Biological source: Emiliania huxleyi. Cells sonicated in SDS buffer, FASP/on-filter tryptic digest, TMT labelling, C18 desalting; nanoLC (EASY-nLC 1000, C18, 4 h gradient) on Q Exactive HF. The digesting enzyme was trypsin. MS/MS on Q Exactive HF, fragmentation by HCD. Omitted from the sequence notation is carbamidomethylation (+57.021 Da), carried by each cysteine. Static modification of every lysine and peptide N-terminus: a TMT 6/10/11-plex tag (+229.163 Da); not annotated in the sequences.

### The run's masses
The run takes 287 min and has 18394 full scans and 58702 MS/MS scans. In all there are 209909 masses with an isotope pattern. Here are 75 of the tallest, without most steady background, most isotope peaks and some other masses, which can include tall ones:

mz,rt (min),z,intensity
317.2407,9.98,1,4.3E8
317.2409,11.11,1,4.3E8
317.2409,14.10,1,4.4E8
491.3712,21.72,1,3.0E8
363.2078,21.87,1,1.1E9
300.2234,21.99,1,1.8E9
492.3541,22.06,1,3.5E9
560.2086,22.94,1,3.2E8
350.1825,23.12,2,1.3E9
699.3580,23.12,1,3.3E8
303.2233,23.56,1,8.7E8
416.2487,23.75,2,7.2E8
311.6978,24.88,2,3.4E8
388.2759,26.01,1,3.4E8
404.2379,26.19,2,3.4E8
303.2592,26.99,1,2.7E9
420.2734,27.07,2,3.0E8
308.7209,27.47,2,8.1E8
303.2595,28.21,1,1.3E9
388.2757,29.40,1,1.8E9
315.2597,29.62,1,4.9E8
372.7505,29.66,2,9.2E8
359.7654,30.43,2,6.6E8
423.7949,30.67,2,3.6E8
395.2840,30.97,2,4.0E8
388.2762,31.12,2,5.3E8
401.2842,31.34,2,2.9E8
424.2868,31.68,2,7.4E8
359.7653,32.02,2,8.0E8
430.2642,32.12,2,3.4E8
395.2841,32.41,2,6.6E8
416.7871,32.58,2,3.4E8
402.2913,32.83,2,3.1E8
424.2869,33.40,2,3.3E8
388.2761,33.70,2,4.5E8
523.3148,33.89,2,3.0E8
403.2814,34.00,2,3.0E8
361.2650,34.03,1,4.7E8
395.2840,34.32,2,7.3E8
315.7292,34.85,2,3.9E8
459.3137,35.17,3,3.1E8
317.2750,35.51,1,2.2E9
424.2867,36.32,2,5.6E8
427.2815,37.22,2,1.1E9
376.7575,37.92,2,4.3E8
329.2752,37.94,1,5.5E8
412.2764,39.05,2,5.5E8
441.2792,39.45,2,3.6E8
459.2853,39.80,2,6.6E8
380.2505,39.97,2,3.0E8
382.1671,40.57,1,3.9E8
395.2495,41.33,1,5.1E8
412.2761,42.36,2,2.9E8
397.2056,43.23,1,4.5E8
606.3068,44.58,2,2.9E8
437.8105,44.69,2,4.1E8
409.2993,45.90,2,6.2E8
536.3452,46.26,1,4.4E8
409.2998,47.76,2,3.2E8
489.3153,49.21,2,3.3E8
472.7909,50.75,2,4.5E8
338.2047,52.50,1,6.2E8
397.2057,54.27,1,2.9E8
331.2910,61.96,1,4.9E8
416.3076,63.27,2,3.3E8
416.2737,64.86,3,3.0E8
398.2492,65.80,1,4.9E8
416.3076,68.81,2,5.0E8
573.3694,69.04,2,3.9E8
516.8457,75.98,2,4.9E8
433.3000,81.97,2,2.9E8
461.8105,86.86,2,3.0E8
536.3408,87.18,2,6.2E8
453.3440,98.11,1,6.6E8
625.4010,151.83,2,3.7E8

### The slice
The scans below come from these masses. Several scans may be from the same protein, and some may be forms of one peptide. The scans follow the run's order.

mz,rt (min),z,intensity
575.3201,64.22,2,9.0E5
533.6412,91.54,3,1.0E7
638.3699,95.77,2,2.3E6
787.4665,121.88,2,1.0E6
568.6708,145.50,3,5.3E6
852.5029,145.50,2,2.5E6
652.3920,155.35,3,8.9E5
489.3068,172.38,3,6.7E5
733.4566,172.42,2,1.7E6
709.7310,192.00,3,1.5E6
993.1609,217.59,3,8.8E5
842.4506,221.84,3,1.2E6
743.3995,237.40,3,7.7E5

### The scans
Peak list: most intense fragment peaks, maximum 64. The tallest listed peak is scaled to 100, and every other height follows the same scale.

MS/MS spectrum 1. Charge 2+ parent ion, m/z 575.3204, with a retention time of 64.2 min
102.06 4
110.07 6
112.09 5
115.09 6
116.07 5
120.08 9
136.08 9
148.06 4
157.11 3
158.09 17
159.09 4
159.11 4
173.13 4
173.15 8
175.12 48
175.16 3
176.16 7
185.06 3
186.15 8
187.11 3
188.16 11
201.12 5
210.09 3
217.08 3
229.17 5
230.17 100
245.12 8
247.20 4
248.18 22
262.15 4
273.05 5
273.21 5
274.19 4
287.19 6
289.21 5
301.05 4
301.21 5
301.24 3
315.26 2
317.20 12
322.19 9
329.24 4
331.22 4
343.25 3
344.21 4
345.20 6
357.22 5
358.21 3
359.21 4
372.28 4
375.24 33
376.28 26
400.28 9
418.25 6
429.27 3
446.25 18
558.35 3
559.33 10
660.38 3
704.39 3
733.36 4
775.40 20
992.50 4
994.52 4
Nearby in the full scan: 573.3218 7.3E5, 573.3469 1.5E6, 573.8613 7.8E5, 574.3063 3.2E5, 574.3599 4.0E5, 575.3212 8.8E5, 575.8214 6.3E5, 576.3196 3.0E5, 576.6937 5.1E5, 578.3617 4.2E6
Interpretation: SELTDLSR
Assignment confidence: 0.99
Protein: Vesicle transport v-SNARE N-terminal domain-containing protein (EMIHUDRAFT_451431, R1E9C2)
Annotated peaks: imm(E) at 102.06, imm(R-NH3) at 112.09, y(1)-H2O+ at 157.11, y(1)-NH3+ at 158.09, y(1)+ at 175.12, tag ion at 230.17, y(2)-NH3+ at 245.12, y(2)+ at 262.15, a(1)+ at 289.21, b(1)+ at 317.20, y(3)-H2O+ at 357.22, y(3)-NH3+ at 358.21, y(3)+ at 375.24, a(2)+ at 418.25, b(2)+ at 446.25, b(3)+ at 559.33, b(4)+ at 660.38, y(6)+ at 704.39, b(5)+ at 775.40

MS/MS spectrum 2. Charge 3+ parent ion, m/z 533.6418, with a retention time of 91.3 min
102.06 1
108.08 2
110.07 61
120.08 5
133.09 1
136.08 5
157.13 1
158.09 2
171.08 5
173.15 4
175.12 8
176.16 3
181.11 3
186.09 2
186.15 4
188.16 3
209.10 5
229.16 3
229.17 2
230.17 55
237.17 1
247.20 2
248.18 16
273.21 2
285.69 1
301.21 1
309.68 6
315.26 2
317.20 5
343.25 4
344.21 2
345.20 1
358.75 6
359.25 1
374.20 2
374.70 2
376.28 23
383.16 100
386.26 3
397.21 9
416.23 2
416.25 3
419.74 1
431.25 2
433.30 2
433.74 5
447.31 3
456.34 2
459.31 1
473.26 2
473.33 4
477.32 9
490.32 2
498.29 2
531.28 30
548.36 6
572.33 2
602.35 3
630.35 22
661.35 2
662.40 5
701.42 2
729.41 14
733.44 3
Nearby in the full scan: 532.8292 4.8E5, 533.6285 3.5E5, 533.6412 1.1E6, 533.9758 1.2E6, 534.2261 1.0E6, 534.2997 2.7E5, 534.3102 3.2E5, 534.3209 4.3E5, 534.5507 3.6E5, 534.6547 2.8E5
Interpretation: WDVVHANATK
Assignment confidence: 0.99
Protein: 2-dehydro-3-deoxyphosphogluconate aldolase (EMIHUDRAFT_435466, R1ELP3)
Annotated peaks: imm(H) at 110.07, tag ion at 230.17, y(1)-NH3+ at 359.25, y(1)+ at 376.28, b(1)+ at 416.25, b(5)++ at 433.74, y(2)-H2O+ at 459.31, y(2)+ at 477.32, b(2)+ at 531.28, y(3)+ at 548.36, a(3)+ at 602.35, b(3)+ at 630.35, y(4)+ at 662.40, a(4)+ at 701.42, b(4)+ at 729.41, y(5)+ at 733.44

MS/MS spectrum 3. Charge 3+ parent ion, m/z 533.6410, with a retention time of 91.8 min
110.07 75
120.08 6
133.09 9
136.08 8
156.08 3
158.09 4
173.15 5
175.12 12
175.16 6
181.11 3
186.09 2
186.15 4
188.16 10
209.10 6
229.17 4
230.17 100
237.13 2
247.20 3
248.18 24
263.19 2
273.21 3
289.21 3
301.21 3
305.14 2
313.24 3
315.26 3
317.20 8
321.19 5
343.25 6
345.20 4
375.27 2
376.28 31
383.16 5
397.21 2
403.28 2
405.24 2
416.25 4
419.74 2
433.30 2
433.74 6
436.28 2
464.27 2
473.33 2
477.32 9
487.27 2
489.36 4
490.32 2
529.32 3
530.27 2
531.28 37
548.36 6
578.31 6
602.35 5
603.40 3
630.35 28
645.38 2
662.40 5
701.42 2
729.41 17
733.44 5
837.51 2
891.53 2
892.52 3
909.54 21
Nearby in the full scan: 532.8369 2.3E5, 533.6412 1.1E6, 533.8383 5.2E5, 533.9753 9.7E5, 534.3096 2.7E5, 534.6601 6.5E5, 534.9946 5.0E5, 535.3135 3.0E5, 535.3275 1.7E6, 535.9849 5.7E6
Same precursor as scan 2. Shared peaks include scan 2's b(3)+, b(4)+, b(5)++, y(1)+, y(2)+, y(3)+, y(4)+ and y(5)+.
Interpretation: WDVVHANATK
Assignment confidence: 0.99
Protein: 2-dehydro-3-deoxyphosphogluconate aldolase (EMIHUDRAFT_435466, R1ELP3)
Annotated peaks: imm(H) at 110.07, int. AN-CO at 158.09, int. HA-CO at 181.11, int. AN at 186.09, int. HA at 209.10, tag ion at 230.17, int. VH at 237.13, y(1)+ at 376.28, b(1)+ at 416.25, b(5)++ at 433.74, y(2)+ at 477.32, b(2)+ at 531.28, y(3)+ at 548.36, a(3)+ at 602.35, b(3)+ at 630.35, y(4)-NH3+ at 645.38, y(4)+ at 662.40, a(4)+ at 701.42, b(4)+ at 729.41, y(5)+ at 733.44

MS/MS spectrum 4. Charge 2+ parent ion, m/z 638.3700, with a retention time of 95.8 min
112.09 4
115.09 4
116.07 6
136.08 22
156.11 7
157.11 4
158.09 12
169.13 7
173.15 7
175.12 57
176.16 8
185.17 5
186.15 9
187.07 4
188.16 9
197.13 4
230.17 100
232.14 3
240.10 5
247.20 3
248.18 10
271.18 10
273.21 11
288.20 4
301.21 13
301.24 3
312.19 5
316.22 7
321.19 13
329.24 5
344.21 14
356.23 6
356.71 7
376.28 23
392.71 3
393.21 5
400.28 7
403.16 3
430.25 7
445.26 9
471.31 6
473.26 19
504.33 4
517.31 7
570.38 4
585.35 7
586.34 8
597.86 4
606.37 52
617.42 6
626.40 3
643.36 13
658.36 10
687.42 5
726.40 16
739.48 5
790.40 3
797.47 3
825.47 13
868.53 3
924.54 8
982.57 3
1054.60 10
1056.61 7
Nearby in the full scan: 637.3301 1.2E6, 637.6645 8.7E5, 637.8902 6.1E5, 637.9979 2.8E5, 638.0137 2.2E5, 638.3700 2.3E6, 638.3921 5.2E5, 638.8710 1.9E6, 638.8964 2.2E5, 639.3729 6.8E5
Interpretation: NELGM[Oxidation]VVIR
Assignment confidence: 0.99
Protein: Small nuclear ribonucleoprotein G (EHUX00137_LOCUS47632, A0A7S3U1C0)
Annotated peaks: imm(R-NH3) at 112.09, y(1)-H2O+ at 157.11, y(1)-NH3+ at 158.09, y(1)+ at 175.12, tag ion at 230.17, y(2)-NH3+ at 271.18, y(2)+ at 288.20, a(1)+ at 316.22, b(1)+ at 344.21, a(2)+ at 445.26, b(2)+ at 473.26, b(3)+ at 586.34, prec-CH4SO++ at 606.37, y(6)-CH4SO+ at 626.40, b(4)+ at 643.36, b(5)-CH4SO+ at 726.40, y(7)-CH4SO+ at 739.48, b(5)+ at 790.40, b(6)-CH4SO+ at 825.47, y(8)-CH4SO+ at 868.53, b(7)-CH4SO+ at 924.54

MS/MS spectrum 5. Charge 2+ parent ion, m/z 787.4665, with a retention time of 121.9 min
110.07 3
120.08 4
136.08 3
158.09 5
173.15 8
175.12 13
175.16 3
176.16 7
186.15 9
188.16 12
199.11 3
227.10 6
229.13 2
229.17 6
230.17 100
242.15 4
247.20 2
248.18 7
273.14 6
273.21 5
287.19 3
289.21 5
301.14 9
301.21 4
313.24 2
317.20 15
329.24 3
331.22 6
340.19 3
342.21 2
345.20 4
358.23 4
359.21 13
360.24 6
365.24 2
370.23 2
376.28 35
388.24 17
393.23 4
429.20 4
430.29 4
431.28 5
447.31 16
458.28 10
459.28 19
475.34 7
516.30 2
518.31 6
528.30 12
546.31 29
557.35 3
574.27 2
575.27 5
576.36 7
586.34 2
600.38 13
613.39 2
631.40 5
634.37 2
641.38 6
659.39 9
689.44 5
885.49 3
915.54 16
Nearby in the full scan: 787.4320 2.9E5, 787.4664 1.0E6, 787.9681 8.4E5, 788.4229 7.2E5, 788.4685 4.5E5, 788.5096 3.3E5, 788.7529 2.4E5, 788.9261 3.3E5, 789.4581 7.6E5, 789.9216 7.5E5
Interpretation: SAASLPEIEAK
Assignment confidence: 0.99
Protein: NDUFA5/B13 subunit of NADH:ubiquinone oxidoreductase (EMIHUDRAFT_430456, R1CJ73)
Annotated peaks: tag ion at 230.17, a(1)+ at 289.21, b(1)+ at 317.20, int. LPE at 340.19, a(2)+ at 360.24, b(2)-H2O+ at 370.23, y(1)+ at 376.28, b(2)+ at 388.24, y(2)-NH3+ at 430.29, a(3)+ at 431.28, y(2)+ at 447.31, b(3)+ at 459.28, a(4)+ at 518.31, b(4)-H2O+ at 528.30, b(4)+ at 546.31, y(3)+ at 576.36, a(5)+ at 631.40, b(5)-H2O+ at 641.38, b(5)+ at 659.39, y(4)+ at 689.44, b(7)+ at 885.49, y(6)+ at 915.54

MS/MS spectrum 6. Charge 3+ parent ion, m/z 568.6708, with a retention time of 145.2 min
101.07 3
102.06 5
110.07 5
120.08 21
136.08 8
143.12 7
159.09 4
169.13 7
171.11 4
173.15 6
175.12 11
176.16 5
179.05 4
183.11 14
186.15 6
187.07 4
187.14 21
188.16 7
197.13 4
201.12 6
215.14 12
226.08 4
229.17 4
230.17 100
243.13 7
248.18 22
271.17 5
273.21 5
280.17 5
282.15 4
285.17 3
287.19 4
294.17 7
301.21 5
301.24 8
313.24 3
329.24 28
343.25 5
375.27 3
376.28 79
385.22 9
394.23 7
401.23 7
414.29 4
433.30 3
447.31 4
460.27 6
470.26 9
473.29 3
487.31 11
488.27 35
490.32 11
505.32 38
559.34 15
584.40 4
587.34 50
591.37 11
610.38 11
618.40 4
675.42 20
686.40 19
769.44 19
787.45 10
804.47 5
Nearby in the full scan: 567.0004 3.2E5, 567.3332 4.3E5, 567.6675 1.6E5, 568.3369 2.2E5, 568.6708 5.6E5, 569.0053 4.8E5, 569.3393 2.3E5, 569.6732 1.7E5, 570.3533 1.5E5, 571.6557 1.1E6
Interpretation: GNSVVTIEGLEK
Assignment confidence: 0.99
Protein: Small nuclear ribonucleoprotein G (EHUX00137_LOCUS47632, A0A7S3U1C0)
Annotated peaks: imm(E) at 102.06, int. GL-CO at 143.12, int. GL at 171.11, int. VT-H2O at 183.11, int. EG at 187.07, int. TI-CO at 187.14, int. TI-H2O at 197.13, int. VT at 201.12, int. TI at 215.14, tag ion at 230.17, int. IE at 243.13, b(1)+ at 287.19, y(1)+ at 376.28, b(2)+ at 401.23, a(3)+ at 460.27, b(3)-H2O+ at 470.26, y(2)-H2O+ at 487.31, b(3)+ at 488.27, y(2)+ at 505.32, y(8)++ at 559.34, b(4)+ at 587.34, y(3)+ at 618.40, y(4)+ at 675.42, b(5)+ at 686.40, b(6)-H2O+ at 769.44, b(6)+ at 787.45, y(5)+ at 804.47

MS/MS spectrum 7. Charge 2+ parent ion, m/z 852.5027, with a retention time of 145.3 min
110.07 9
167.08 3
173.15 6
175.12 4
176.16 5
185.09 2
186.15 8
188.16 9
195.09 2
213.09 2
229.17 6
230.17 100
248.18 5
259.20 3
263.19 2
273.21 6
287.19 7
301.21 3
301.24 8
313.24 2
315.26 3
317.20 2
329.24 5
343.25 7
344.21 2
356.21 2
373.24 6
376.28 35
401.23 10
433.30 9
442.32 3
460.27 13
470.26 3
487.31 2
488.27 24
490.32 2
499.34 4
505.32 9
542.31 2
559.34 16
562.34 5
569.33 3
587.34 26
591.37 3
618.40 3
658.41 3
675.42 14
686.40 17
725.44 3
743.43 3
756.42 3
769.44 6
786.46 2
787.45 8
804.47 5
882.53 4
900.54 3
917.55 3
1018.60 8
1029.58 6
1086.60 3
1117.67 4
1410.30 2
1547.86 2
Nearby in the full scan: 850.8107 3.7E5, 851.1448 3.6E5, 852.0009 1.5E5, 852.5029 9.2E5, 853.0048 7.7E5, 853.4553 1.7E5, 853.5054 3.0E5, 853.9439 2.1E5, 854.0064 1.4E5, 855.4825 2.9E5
The same neutral mass as scan 6, in a different charge state and at about the same time. The peaks in common include scan 6's b(5)+, b(6)+, y(1)+, y(2)+, y(3)+, y(4)+, y(5)+ and y(8)++.
Interpretation: GNSVVTIEGLEK
Assignment confidence: 0.99
Protein: Small nuclear ribonucleoprotein G (EHUX00137_LOCUS47632, A0A7S3U1C0)
Annotated peaks: tag ion at 230.17, a(1)+ at 259.20, b(1)+ at 287.19, a(2)+ at 373.24, y(1)+ at 376.28, b(2)+ at 401.23, a(3)+ at 460.27, b(3)-H2O+ at 470.26, y(2)-H2O+ at 487.31, b(3)+ at 488.27, y(2)+ at 505.32, y(8)++ at 559.34, b(4)-H2O+ at 569.33, b(4)+ at 587.34, y(3)+ at 618.40, a(5)+ at 658.41, y(4)+ at 675.42, b(5)+ at 686.40, b(6)-H2O+ at 769.44, y(5)-H2O+ at 786.46, b(6)+ at 787.45, y(5)+ at 804.47, b(7)-H2O+ at 882.53, b(7)+ at 900.54, y(6)+ at 917.55, y(7)+ at 1018.60, b(8)+ at 1029.58, b(9)+ at 1086.60, y(8)+ at 1117.67

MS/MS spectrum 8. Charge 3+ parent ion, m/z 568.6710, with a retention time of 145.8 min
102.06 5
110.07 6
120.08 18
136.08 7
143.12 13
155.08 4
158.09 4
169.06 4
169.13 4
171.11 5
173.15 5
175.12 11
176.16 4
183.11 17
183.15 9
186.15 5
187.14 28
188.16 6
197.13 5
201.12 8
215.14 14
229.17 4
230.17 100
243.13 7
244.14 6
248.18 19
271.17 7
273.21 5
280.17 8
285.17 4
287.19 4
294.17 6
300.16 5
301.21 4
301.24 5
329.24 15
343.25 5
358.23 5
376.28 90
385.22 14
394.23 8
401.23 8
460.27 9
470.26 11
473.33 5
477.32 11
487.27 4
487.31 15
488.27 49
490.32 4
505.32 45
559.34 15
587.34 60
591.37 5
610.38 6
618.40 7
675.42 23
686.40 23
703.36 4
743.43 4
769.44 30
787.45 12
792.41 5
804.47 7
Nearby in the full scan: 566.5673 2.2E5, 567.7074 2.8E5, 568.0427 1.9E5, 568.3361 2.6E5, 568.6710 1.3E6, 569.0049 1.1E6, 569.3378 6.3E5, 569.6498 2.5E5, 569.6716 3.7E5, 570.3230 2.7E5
The same neutral mass as scan 7, in a different charge state and at about the same time. Recurring here: that scan's b(5)+, b(6)+, y(1)+, y(2)+, y(3)+, y(4)+, y(5)+ and y(8)++.
Interpretation: GNSVVTIEGLEK
Assignment confidence: 0.99
Protein: Small nuclear ribonucleoprotein G (EHUX00137_LOCUS47632, A0A7S3U1C0)
Annotated peaks: imm(E) at 102.06, int. GL-CO at 143.12, int. GL at 171.11, int. VT-H2O at 183.11, int. TI-CO at 187.14, int. TI-H2O at 197.13, int. VT at 201.12, int. TI at 215.14, tag ion at 230.17, int. IE at 243.13, b(1)+ at 287.19, int. IEG at 300.16, y(1)+ at 376.28, b(2)+ at 401.23, a(3)+ at 460.27, b(3)-H2O+ at 470.26, y(2)-H2O+ at 487.31, b(3)+ at 488.27, y(2)+ at 505.32, y(8)++ at 559.34, b(4)+ at 587.34, y(3)+ at 618.40, y(4)+ at 675.42, b(5)+ at 686.40, b(6)-H2O+ at 769.44, b(6)+ at 787.45, y(5)+ at 804.47

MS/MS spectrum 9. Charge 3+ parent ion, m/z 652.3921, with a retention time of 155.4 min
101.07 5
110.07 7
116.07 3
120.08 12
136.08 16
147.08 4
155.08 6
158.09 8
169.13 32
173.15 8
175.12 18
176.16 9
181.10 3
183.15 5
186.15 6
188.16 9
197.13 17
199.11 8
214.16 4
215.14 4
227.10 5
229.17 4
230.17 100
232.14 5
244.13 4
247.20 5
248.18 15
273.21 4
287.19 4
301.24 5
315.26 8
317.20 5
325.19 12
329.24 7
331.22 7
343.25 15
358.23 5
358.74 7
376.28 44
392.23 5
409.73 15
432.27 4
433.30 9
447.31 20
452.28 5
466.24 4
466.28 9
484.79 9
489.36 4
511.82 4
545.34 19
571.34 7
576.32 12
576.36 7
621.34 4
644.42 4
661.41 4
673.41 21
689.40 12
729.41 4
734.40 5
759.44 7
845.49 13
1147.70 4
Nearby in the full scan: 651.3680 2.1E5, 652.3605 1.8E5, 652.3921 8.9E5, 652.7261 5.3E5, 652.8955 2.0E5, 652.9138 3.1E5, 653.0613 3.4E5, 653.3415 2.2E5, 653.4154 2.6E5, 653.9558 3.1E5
Interpretation: TSTGIVGLPVQPEAK
Assignment confidence: 0.98
Protein: NDUFA5/B13 subunit of NADH:ubiquinone oxidoreductase (EMIHUDRAFT_430456, R1CJ73)
Annotated peaks: imm(Q) at 101.07, tag ion at 230.17, int. PVQ at 325.19, b(1)+ at 331.22, y(1)+ at 376.28, y(5)-H2O++ at 392.23, y(2)+ at 447.31, b(4)+ at 576.32, y(3)+ at 576.36, a(5)+ at 661.41, y(4)+ at 673.41, b(5)+ at 689.40, b(7)+ at 845.49

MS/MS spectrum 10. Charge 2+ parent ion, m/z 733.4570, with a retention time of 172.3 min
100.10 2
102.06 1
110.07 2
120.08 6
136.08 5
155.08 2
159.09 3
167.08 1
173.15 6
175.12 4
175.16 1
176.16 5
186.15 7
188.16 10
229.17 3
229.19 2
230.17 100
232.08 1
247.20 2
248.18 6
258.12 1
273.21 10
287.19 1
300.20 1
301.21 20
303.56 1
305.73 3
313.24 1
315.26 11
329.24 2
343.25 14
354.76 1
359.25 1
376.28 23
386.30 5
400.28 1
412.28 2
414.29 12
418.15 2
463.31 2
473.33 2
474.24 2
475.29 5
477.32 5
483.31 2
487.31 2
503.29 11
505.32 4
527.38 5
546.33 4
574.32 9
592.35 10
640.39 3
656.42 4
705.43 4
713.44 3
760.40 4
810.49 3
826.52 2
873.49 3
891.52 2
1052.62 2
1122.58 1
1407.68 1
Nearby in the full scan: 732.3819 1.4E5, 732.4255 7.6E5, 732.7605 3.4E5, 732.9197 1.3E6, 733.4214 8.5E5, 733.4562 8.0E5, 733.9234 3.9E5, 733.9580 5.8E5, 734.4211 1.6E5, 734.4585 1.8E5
Interpretation: AILEGLYTK
Assignment confidence: 0.99
Protein: NDUFA5/B13 subunit of NADH:ubiquinone oxidoreductase (EMIHUDRAFT_430456, R1CJ73)
Annotated peaks: imm(E) at 102.06, imm(Y) at 136.08, tag ion at 230.17, a(1)+ at 273.21, b(1)+ at 301.21, y(1)-NH3+ at 359.25, y(1)+ at 376.28, a(2)+ at 386.30, b(2)+ at 414.29, y(2)+ at 477.32, b(3)+ at 527.38, y(3)+ at 640.39, b(4)+ at 656.42, b(5)+ at 713.44, y(5)+ at 810.49, b(6)+ at 826.52, y(7)+ at 1052.62

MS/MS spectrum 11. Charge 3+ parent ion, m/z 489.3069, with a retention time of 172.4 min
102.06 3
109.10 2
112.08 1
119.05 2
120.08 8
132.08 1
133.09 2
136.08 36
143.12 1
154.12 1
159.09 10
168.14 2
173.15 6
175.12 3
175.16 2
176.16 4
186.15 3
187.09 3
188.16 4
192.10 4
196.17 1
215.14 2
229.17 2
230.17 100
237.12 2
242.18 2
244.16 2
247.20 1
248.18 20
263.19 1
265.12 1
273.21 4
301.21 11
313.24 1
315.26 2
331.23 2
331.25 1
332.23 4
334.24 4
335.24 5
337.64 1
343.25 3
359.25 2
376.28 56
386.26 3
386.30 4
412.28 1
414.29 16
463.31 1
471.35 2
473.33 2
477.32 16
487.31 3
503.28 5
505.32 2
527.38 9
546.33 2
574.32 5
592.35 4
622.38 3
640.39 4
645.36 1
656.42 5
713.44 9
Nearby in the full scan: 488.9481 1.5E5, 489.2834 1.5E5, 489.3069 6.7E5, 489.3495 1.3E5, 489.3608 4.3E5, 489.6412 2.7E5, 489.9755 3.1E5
Same neutral mass as scan 10, in a different charge state and at about the same time. Recurring here: scan 10's b(1)+, b(2)+, b(3)+, b(4)+, b(5)+, y(1)+, y(2)+ and y(3)+.
Interpretation: AILEGLYTK
Assignment confidence: 0.99
Protein: NDUFA5/B13 subunit of NADH:ubiquinone oxidoreductase (EMIHUDRAFT_430456, R1CJ73)
Annotated peaks: imm(E) at 102.06, imm(Y) at 136.08, tag ion at 230.17, int. YT-CO at 237.12, int. YT at 265.12, a(1)+ at 273.21, b(1)+ at 301.21, y(1)-NH3+ at 359.25, y(1)+ at 376.28, a(2)+ at 386.30, b(2)+ at 414.29, y(2)+ at 477.32, b(3)+ at 527.38, y(3)-H2O+ at 622.38, y(3)+ at 640.39, b(4)+ at 656.42, b(5)+ at 713.44

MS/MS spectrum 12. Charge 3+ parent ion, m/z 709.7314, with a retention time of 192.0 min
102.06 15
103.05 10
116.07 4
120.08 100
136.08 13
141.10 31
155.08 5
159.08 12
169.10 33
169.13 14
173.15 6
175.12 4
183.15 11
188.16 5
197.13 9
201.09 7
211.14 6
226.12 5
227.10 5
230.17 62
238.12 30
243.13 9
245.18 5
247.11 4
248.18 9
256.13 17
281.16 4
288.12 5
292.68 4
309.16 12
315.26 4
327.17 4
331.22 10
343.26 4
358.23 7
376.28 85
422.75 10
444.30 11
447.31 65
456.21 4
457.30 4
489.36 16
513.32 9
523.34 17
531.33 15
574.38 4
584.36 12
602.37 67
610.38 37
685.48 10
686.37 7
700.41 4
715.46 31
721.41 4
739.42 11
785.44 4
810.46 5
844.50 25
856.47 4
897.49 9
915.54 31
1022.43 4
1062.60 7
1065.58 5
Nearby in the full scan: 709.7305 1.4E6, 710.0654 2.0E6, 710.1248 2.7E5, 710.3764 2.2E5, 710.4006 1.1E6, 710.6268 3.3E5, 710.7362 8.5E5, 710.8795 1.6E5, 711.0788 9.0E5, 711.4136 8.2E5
Interpretation: TLSALEAFPASAEYAK
Assignment confidence: 0.99
Protein: NDUFA5/B13 subunit of NADH:ubiquinone oxidoreductase (EMIHUDRAFT_430456, R1CJ73)
Annotated peaks: imm(E) at 102.06, imm(F) at 120.08, imm(Y) at 136.08, int. PA-CO at 141.10, int. SA at 159.08, int. PA at 169.10, int. EA at 201.09, tag ion at 230.17, int. PAS-H2O at 238.12, int. LE at 243.13, int. PAS at 256.13, int. SAE at 288.12, int. PASA at 327.17, b(1)+ at 331.22, y(1)+ at 376.28, b(2)+ at 444.30, y(2)+ at 447.31, int. PASAE at 456.21, b(3)-H2O+ at 513.32, b(3)+ at 531.33, a(4)+ at 574.38, b(4)-H2O+ at 584.36, b(4)+ at 602.37, y(3)+ at 610.38, b(5)+ at 715.46, y(4)-H2O+ at 721.41, y(4)+ at 739.42, y(5)+ at 810.46, b(6)+ at 844.50, y(6)+ at 897.49, b(7)+ at 915.54, b(8)+ at 1062.60, y(8)+ at 1065.58

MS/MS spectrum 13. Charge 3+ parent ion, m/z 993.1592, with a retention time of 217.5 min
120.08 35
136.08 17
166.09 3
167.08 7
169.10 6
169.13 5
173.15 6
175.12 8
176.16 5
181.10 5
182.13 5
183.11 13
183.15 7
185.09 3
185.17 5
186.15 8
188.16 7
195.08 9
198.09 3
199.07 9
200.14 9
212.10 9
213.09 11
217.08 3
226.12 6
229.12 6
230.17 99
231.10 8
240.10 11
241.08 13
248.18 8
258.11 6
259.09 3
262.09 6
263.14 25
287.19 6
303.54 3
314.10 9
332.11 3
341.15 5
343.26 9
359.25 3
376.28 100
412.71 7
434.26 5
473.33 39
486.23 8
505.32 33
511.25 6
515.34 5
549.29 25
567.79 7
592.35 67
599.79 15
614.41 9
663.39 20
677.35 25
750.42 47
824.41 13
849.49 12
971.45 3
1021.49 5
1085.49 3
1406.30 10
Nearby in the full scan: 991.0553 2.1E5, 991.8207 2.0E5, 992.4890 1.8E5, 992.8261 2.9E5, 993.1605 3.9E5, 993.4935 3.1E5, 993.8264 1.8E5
Interpretation: GFDQFM[Oxidation]NLVLDDTEEQVSASEK via the M+1 peak
Assignment confidence: 0.99
Protein: Small nuclear ribonucleoprotein G (EHUX00137_LOCUS47632, A0A7S3U1C0)
Annotated peaks: imm(F) at 120.08, int. DT-H2O at 199.07, int. TE-H2O at 213.09, int. DT at 217.08, int. LD at 229.12, tag ion at 230.17, int. TE at 231.10, int. EQ-H2O at 240.10, int. EE-H2O at 241.08, int. EQ at 258.11, int. EE at 259.09, int. M[Oxidation]N at 262.09, b(1)+ at 287.19, int. DDT-H2O at 314.10, int. DDT at 332.11, y(1)-NH3+ at 359.25, y(1)+ at 376.28, b(2)+ at 434.26, y(2)+ at 505.32, b(3)+ at 549.29, y(3)+ at 592.35, y(4)+ at 663.39, b(4)+ at 677.35, y(5)+ at 750.42, b(5)+ at 824.41, y(6)+ at 849.49, b(6)+ at 971.45, b(7)-CH4SO+ at 1021.49, b(7)+ at 1085.49

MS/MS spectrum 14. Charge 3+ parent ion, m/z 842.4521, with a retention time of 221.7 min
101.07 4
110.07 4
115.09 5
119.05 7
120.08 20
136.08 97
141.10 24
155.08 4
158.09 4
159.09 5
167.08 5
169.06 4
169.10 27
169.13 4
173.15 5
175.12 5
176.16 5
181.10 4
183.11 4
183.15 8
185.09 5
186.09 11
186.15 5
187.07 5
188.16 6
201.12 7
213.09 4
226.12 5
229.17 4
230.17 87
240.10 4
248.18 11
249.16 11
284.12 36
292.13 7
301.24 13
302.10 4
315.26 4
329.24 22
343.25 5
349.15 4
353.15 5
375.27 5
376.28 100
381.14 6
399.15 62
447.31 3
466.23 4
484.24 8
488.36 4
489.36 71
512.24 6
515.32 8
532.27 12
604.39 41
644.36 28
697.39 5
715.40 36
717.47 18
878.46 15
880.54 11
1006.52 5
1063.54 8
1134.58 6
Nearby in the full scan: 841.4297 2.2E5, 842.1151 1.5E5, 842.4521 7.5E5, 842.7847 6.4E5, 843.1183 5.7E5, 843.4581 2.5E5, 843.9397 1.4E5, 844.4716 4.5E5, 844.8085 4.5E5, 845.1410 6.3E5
Interpretation: VWEAYQGAPADDLYLDLK
Assignment confidence: 0.99
Protein: NDUFA5/B13 subunit of NADH:ubiquinone oxidoreductase (EMIHUDRAFT_430456, R1CJ73)
Annotated peaks: imm(Q) at 101.07, imm(Y) at 136.08, int. AP-CO at 141.10, int. QG-CO at 158.09, imm(W) at 159.09, int. AP at 169.10, int. QG at 186.09, int. AD at 187.07, int. GAP at 226.12, tag ion at 230.17, int. PAD at 284.12, int. YQ at 292.13, a(1)+ at 301.24, int. ADD at 302.10, b(1)+ at 329.24, int. YQG at 349.15, y(1)+ at 376.28, int. PADD at 399.15, y(2)+ at 489.36, int. PADDL at 512.24, b(2)+ at 515.32, y(3)+ at 604.39, b(3)+ at 644.36, b(4)-H2O+ at 697.39, b(4)+ at 715.40, y(4)+ at 717.47, b(5)+ at 878.46, y(5)+ at 880.54, b(6)+ at 1006.52, b(7)+ at 1063.54, b(8)+ at 1134.58

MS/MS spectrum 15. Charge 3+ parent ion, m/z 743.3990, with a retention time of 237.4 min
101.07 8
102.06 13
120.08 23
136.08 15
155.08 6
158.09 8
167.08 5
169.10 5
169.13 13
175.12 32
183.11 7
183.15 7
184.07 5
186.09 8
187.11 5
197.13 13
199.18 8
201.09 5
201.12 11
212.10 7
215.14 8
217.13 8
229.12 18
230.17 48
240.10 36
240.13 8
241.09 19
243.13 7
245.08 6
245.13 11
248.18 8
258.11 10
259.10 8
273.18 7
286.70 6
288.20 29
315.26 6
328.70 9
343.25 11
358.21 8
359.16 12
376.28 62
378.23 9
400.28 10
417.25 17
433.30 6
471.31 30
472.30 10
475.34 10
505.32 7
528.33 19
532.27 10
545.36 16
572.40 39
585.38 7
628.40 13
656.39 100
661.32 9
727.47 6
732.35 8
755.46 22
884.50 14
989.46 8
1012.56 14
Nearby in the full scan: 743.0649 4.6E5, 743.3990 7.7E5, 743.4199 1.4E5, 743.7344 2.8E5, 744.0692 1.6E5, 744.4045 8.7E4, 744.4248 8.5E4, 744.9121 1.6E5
Interpretation: IGAGQVEQLIEQAEDELR via the M+1 peak
Assignment confidence: 0.99
Protein: NDUFA5/B13 subunit of NADH:ubiquinone oxidoreductase (EMIHUDRAFT_430456, R1CJ73)
Annotated peaks: imm(Q) at 101.07, imm(E) at 102.06, y(1)-NH3+ at 158.09, y(1)+ at 175.12, int. GAG at 186.09, tag ion at 230.17, y(2)+ at 288.20, a(1)+ at 315.26, b(1)+ at 343.25, b(2)+ at 400.28, y(3)+ at 417.25, b(3)+ at 471.31, b(4)+ at 528.33, y(4)+ at 532.27, a(5)+ at 628.40, b(5)+ at 656.39, y(5)+ at 661.32, a(6)+ at 727.47, y(6)+ at 732.35, b(6)+ at 755.46, b(7)+ at 884.50, y(8)+ at 989.46, b(8)+ at 1012.56

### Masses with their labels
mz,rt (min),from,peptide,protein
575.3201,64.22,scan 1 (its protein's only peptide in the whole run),SELTDLSR,Vesicle transport v-SNARE N-terminal domain-containing protein (R1E9C2) (rests on one peptide)
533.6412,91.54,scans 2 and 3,WDVVHANATK,2-dehydro-3-deoxyphosphogluconate aldolase (R1ELP3)
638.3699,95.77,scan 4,NELGM[Oxidation]VVIR,Small nuclear ribonucleoprotein G (A0A7S3U1C0)
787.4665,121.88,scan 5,SAASLPEIEAK,NDUFA5/B13 subunit of NADH:ubiquinone oxidoreductase (R1CJ73)
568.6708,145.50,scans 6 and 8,GNSVVTIEGLEK,Small nuclear ribonucleoprotein G (A0A7S3U1C0)
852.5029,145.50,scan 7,GNSVVTIEGLEK,Small nuclear ribonucleoprotein G (A0A7S3U1C0)
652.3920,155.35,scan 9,TSTGIVGLPVQPEAK,NDUFA5/B13 subunit of NADH:ubiquinone oxidoreductase (R1CJ73)
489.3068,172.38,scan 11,AILEGLYTK,NDUFA5/B13 subunit of NADH:ubiquinone oxidoreductase (R1CJ73)
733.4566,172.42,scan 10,AILEGLYTK,NDUFA5/B13 subunit of NADH:ubiquinone oxidoreductase (R1CJ73)
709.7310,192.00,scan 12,TLSALEAFPASAEYAK,NDUFA5/B13 subunit of NADH:ubiquinone oxidoreductase (R1CJ73)
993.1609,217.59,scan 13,GFDQFM[Oxidation]NLVLDDTEEQVSASEK via the M+1 peak,Small nuclear ribonucleoprotein G (A0A7S3U1C0)
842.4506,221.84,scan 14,VWEAYQGAPADDLYLDLK,NDUFA5/B13 subunit of NADH:ubiquinone oxidoreductase (R1CJ73)
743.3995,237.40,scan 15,IGAGQVEQLIEQAEDELR via the M+1 peak,NDUFA5/B13 subunit of NADH:ubiquinone oxidoreductase (R1CJ73)

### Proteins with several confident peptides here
- Scans 4, 6, 7, 8 and 13: 3 peptides of Small nuclear ribonucleoprotein G (EHUX00137_LOCUS47632, A0A7S3U1C0). These scans cover residues 50-92 of its 102 residues.
- Scans 5, 9, 10, 11, 12, 14 and 15: 6 peptides of NDUFA5/B13 subunit of NADH:ubiquinone oxidoreductase (EMIHUDRAFT_430456, R1CJ73). These scans cover residues 29-68, 83-111 and 121-138 of its 247 residues.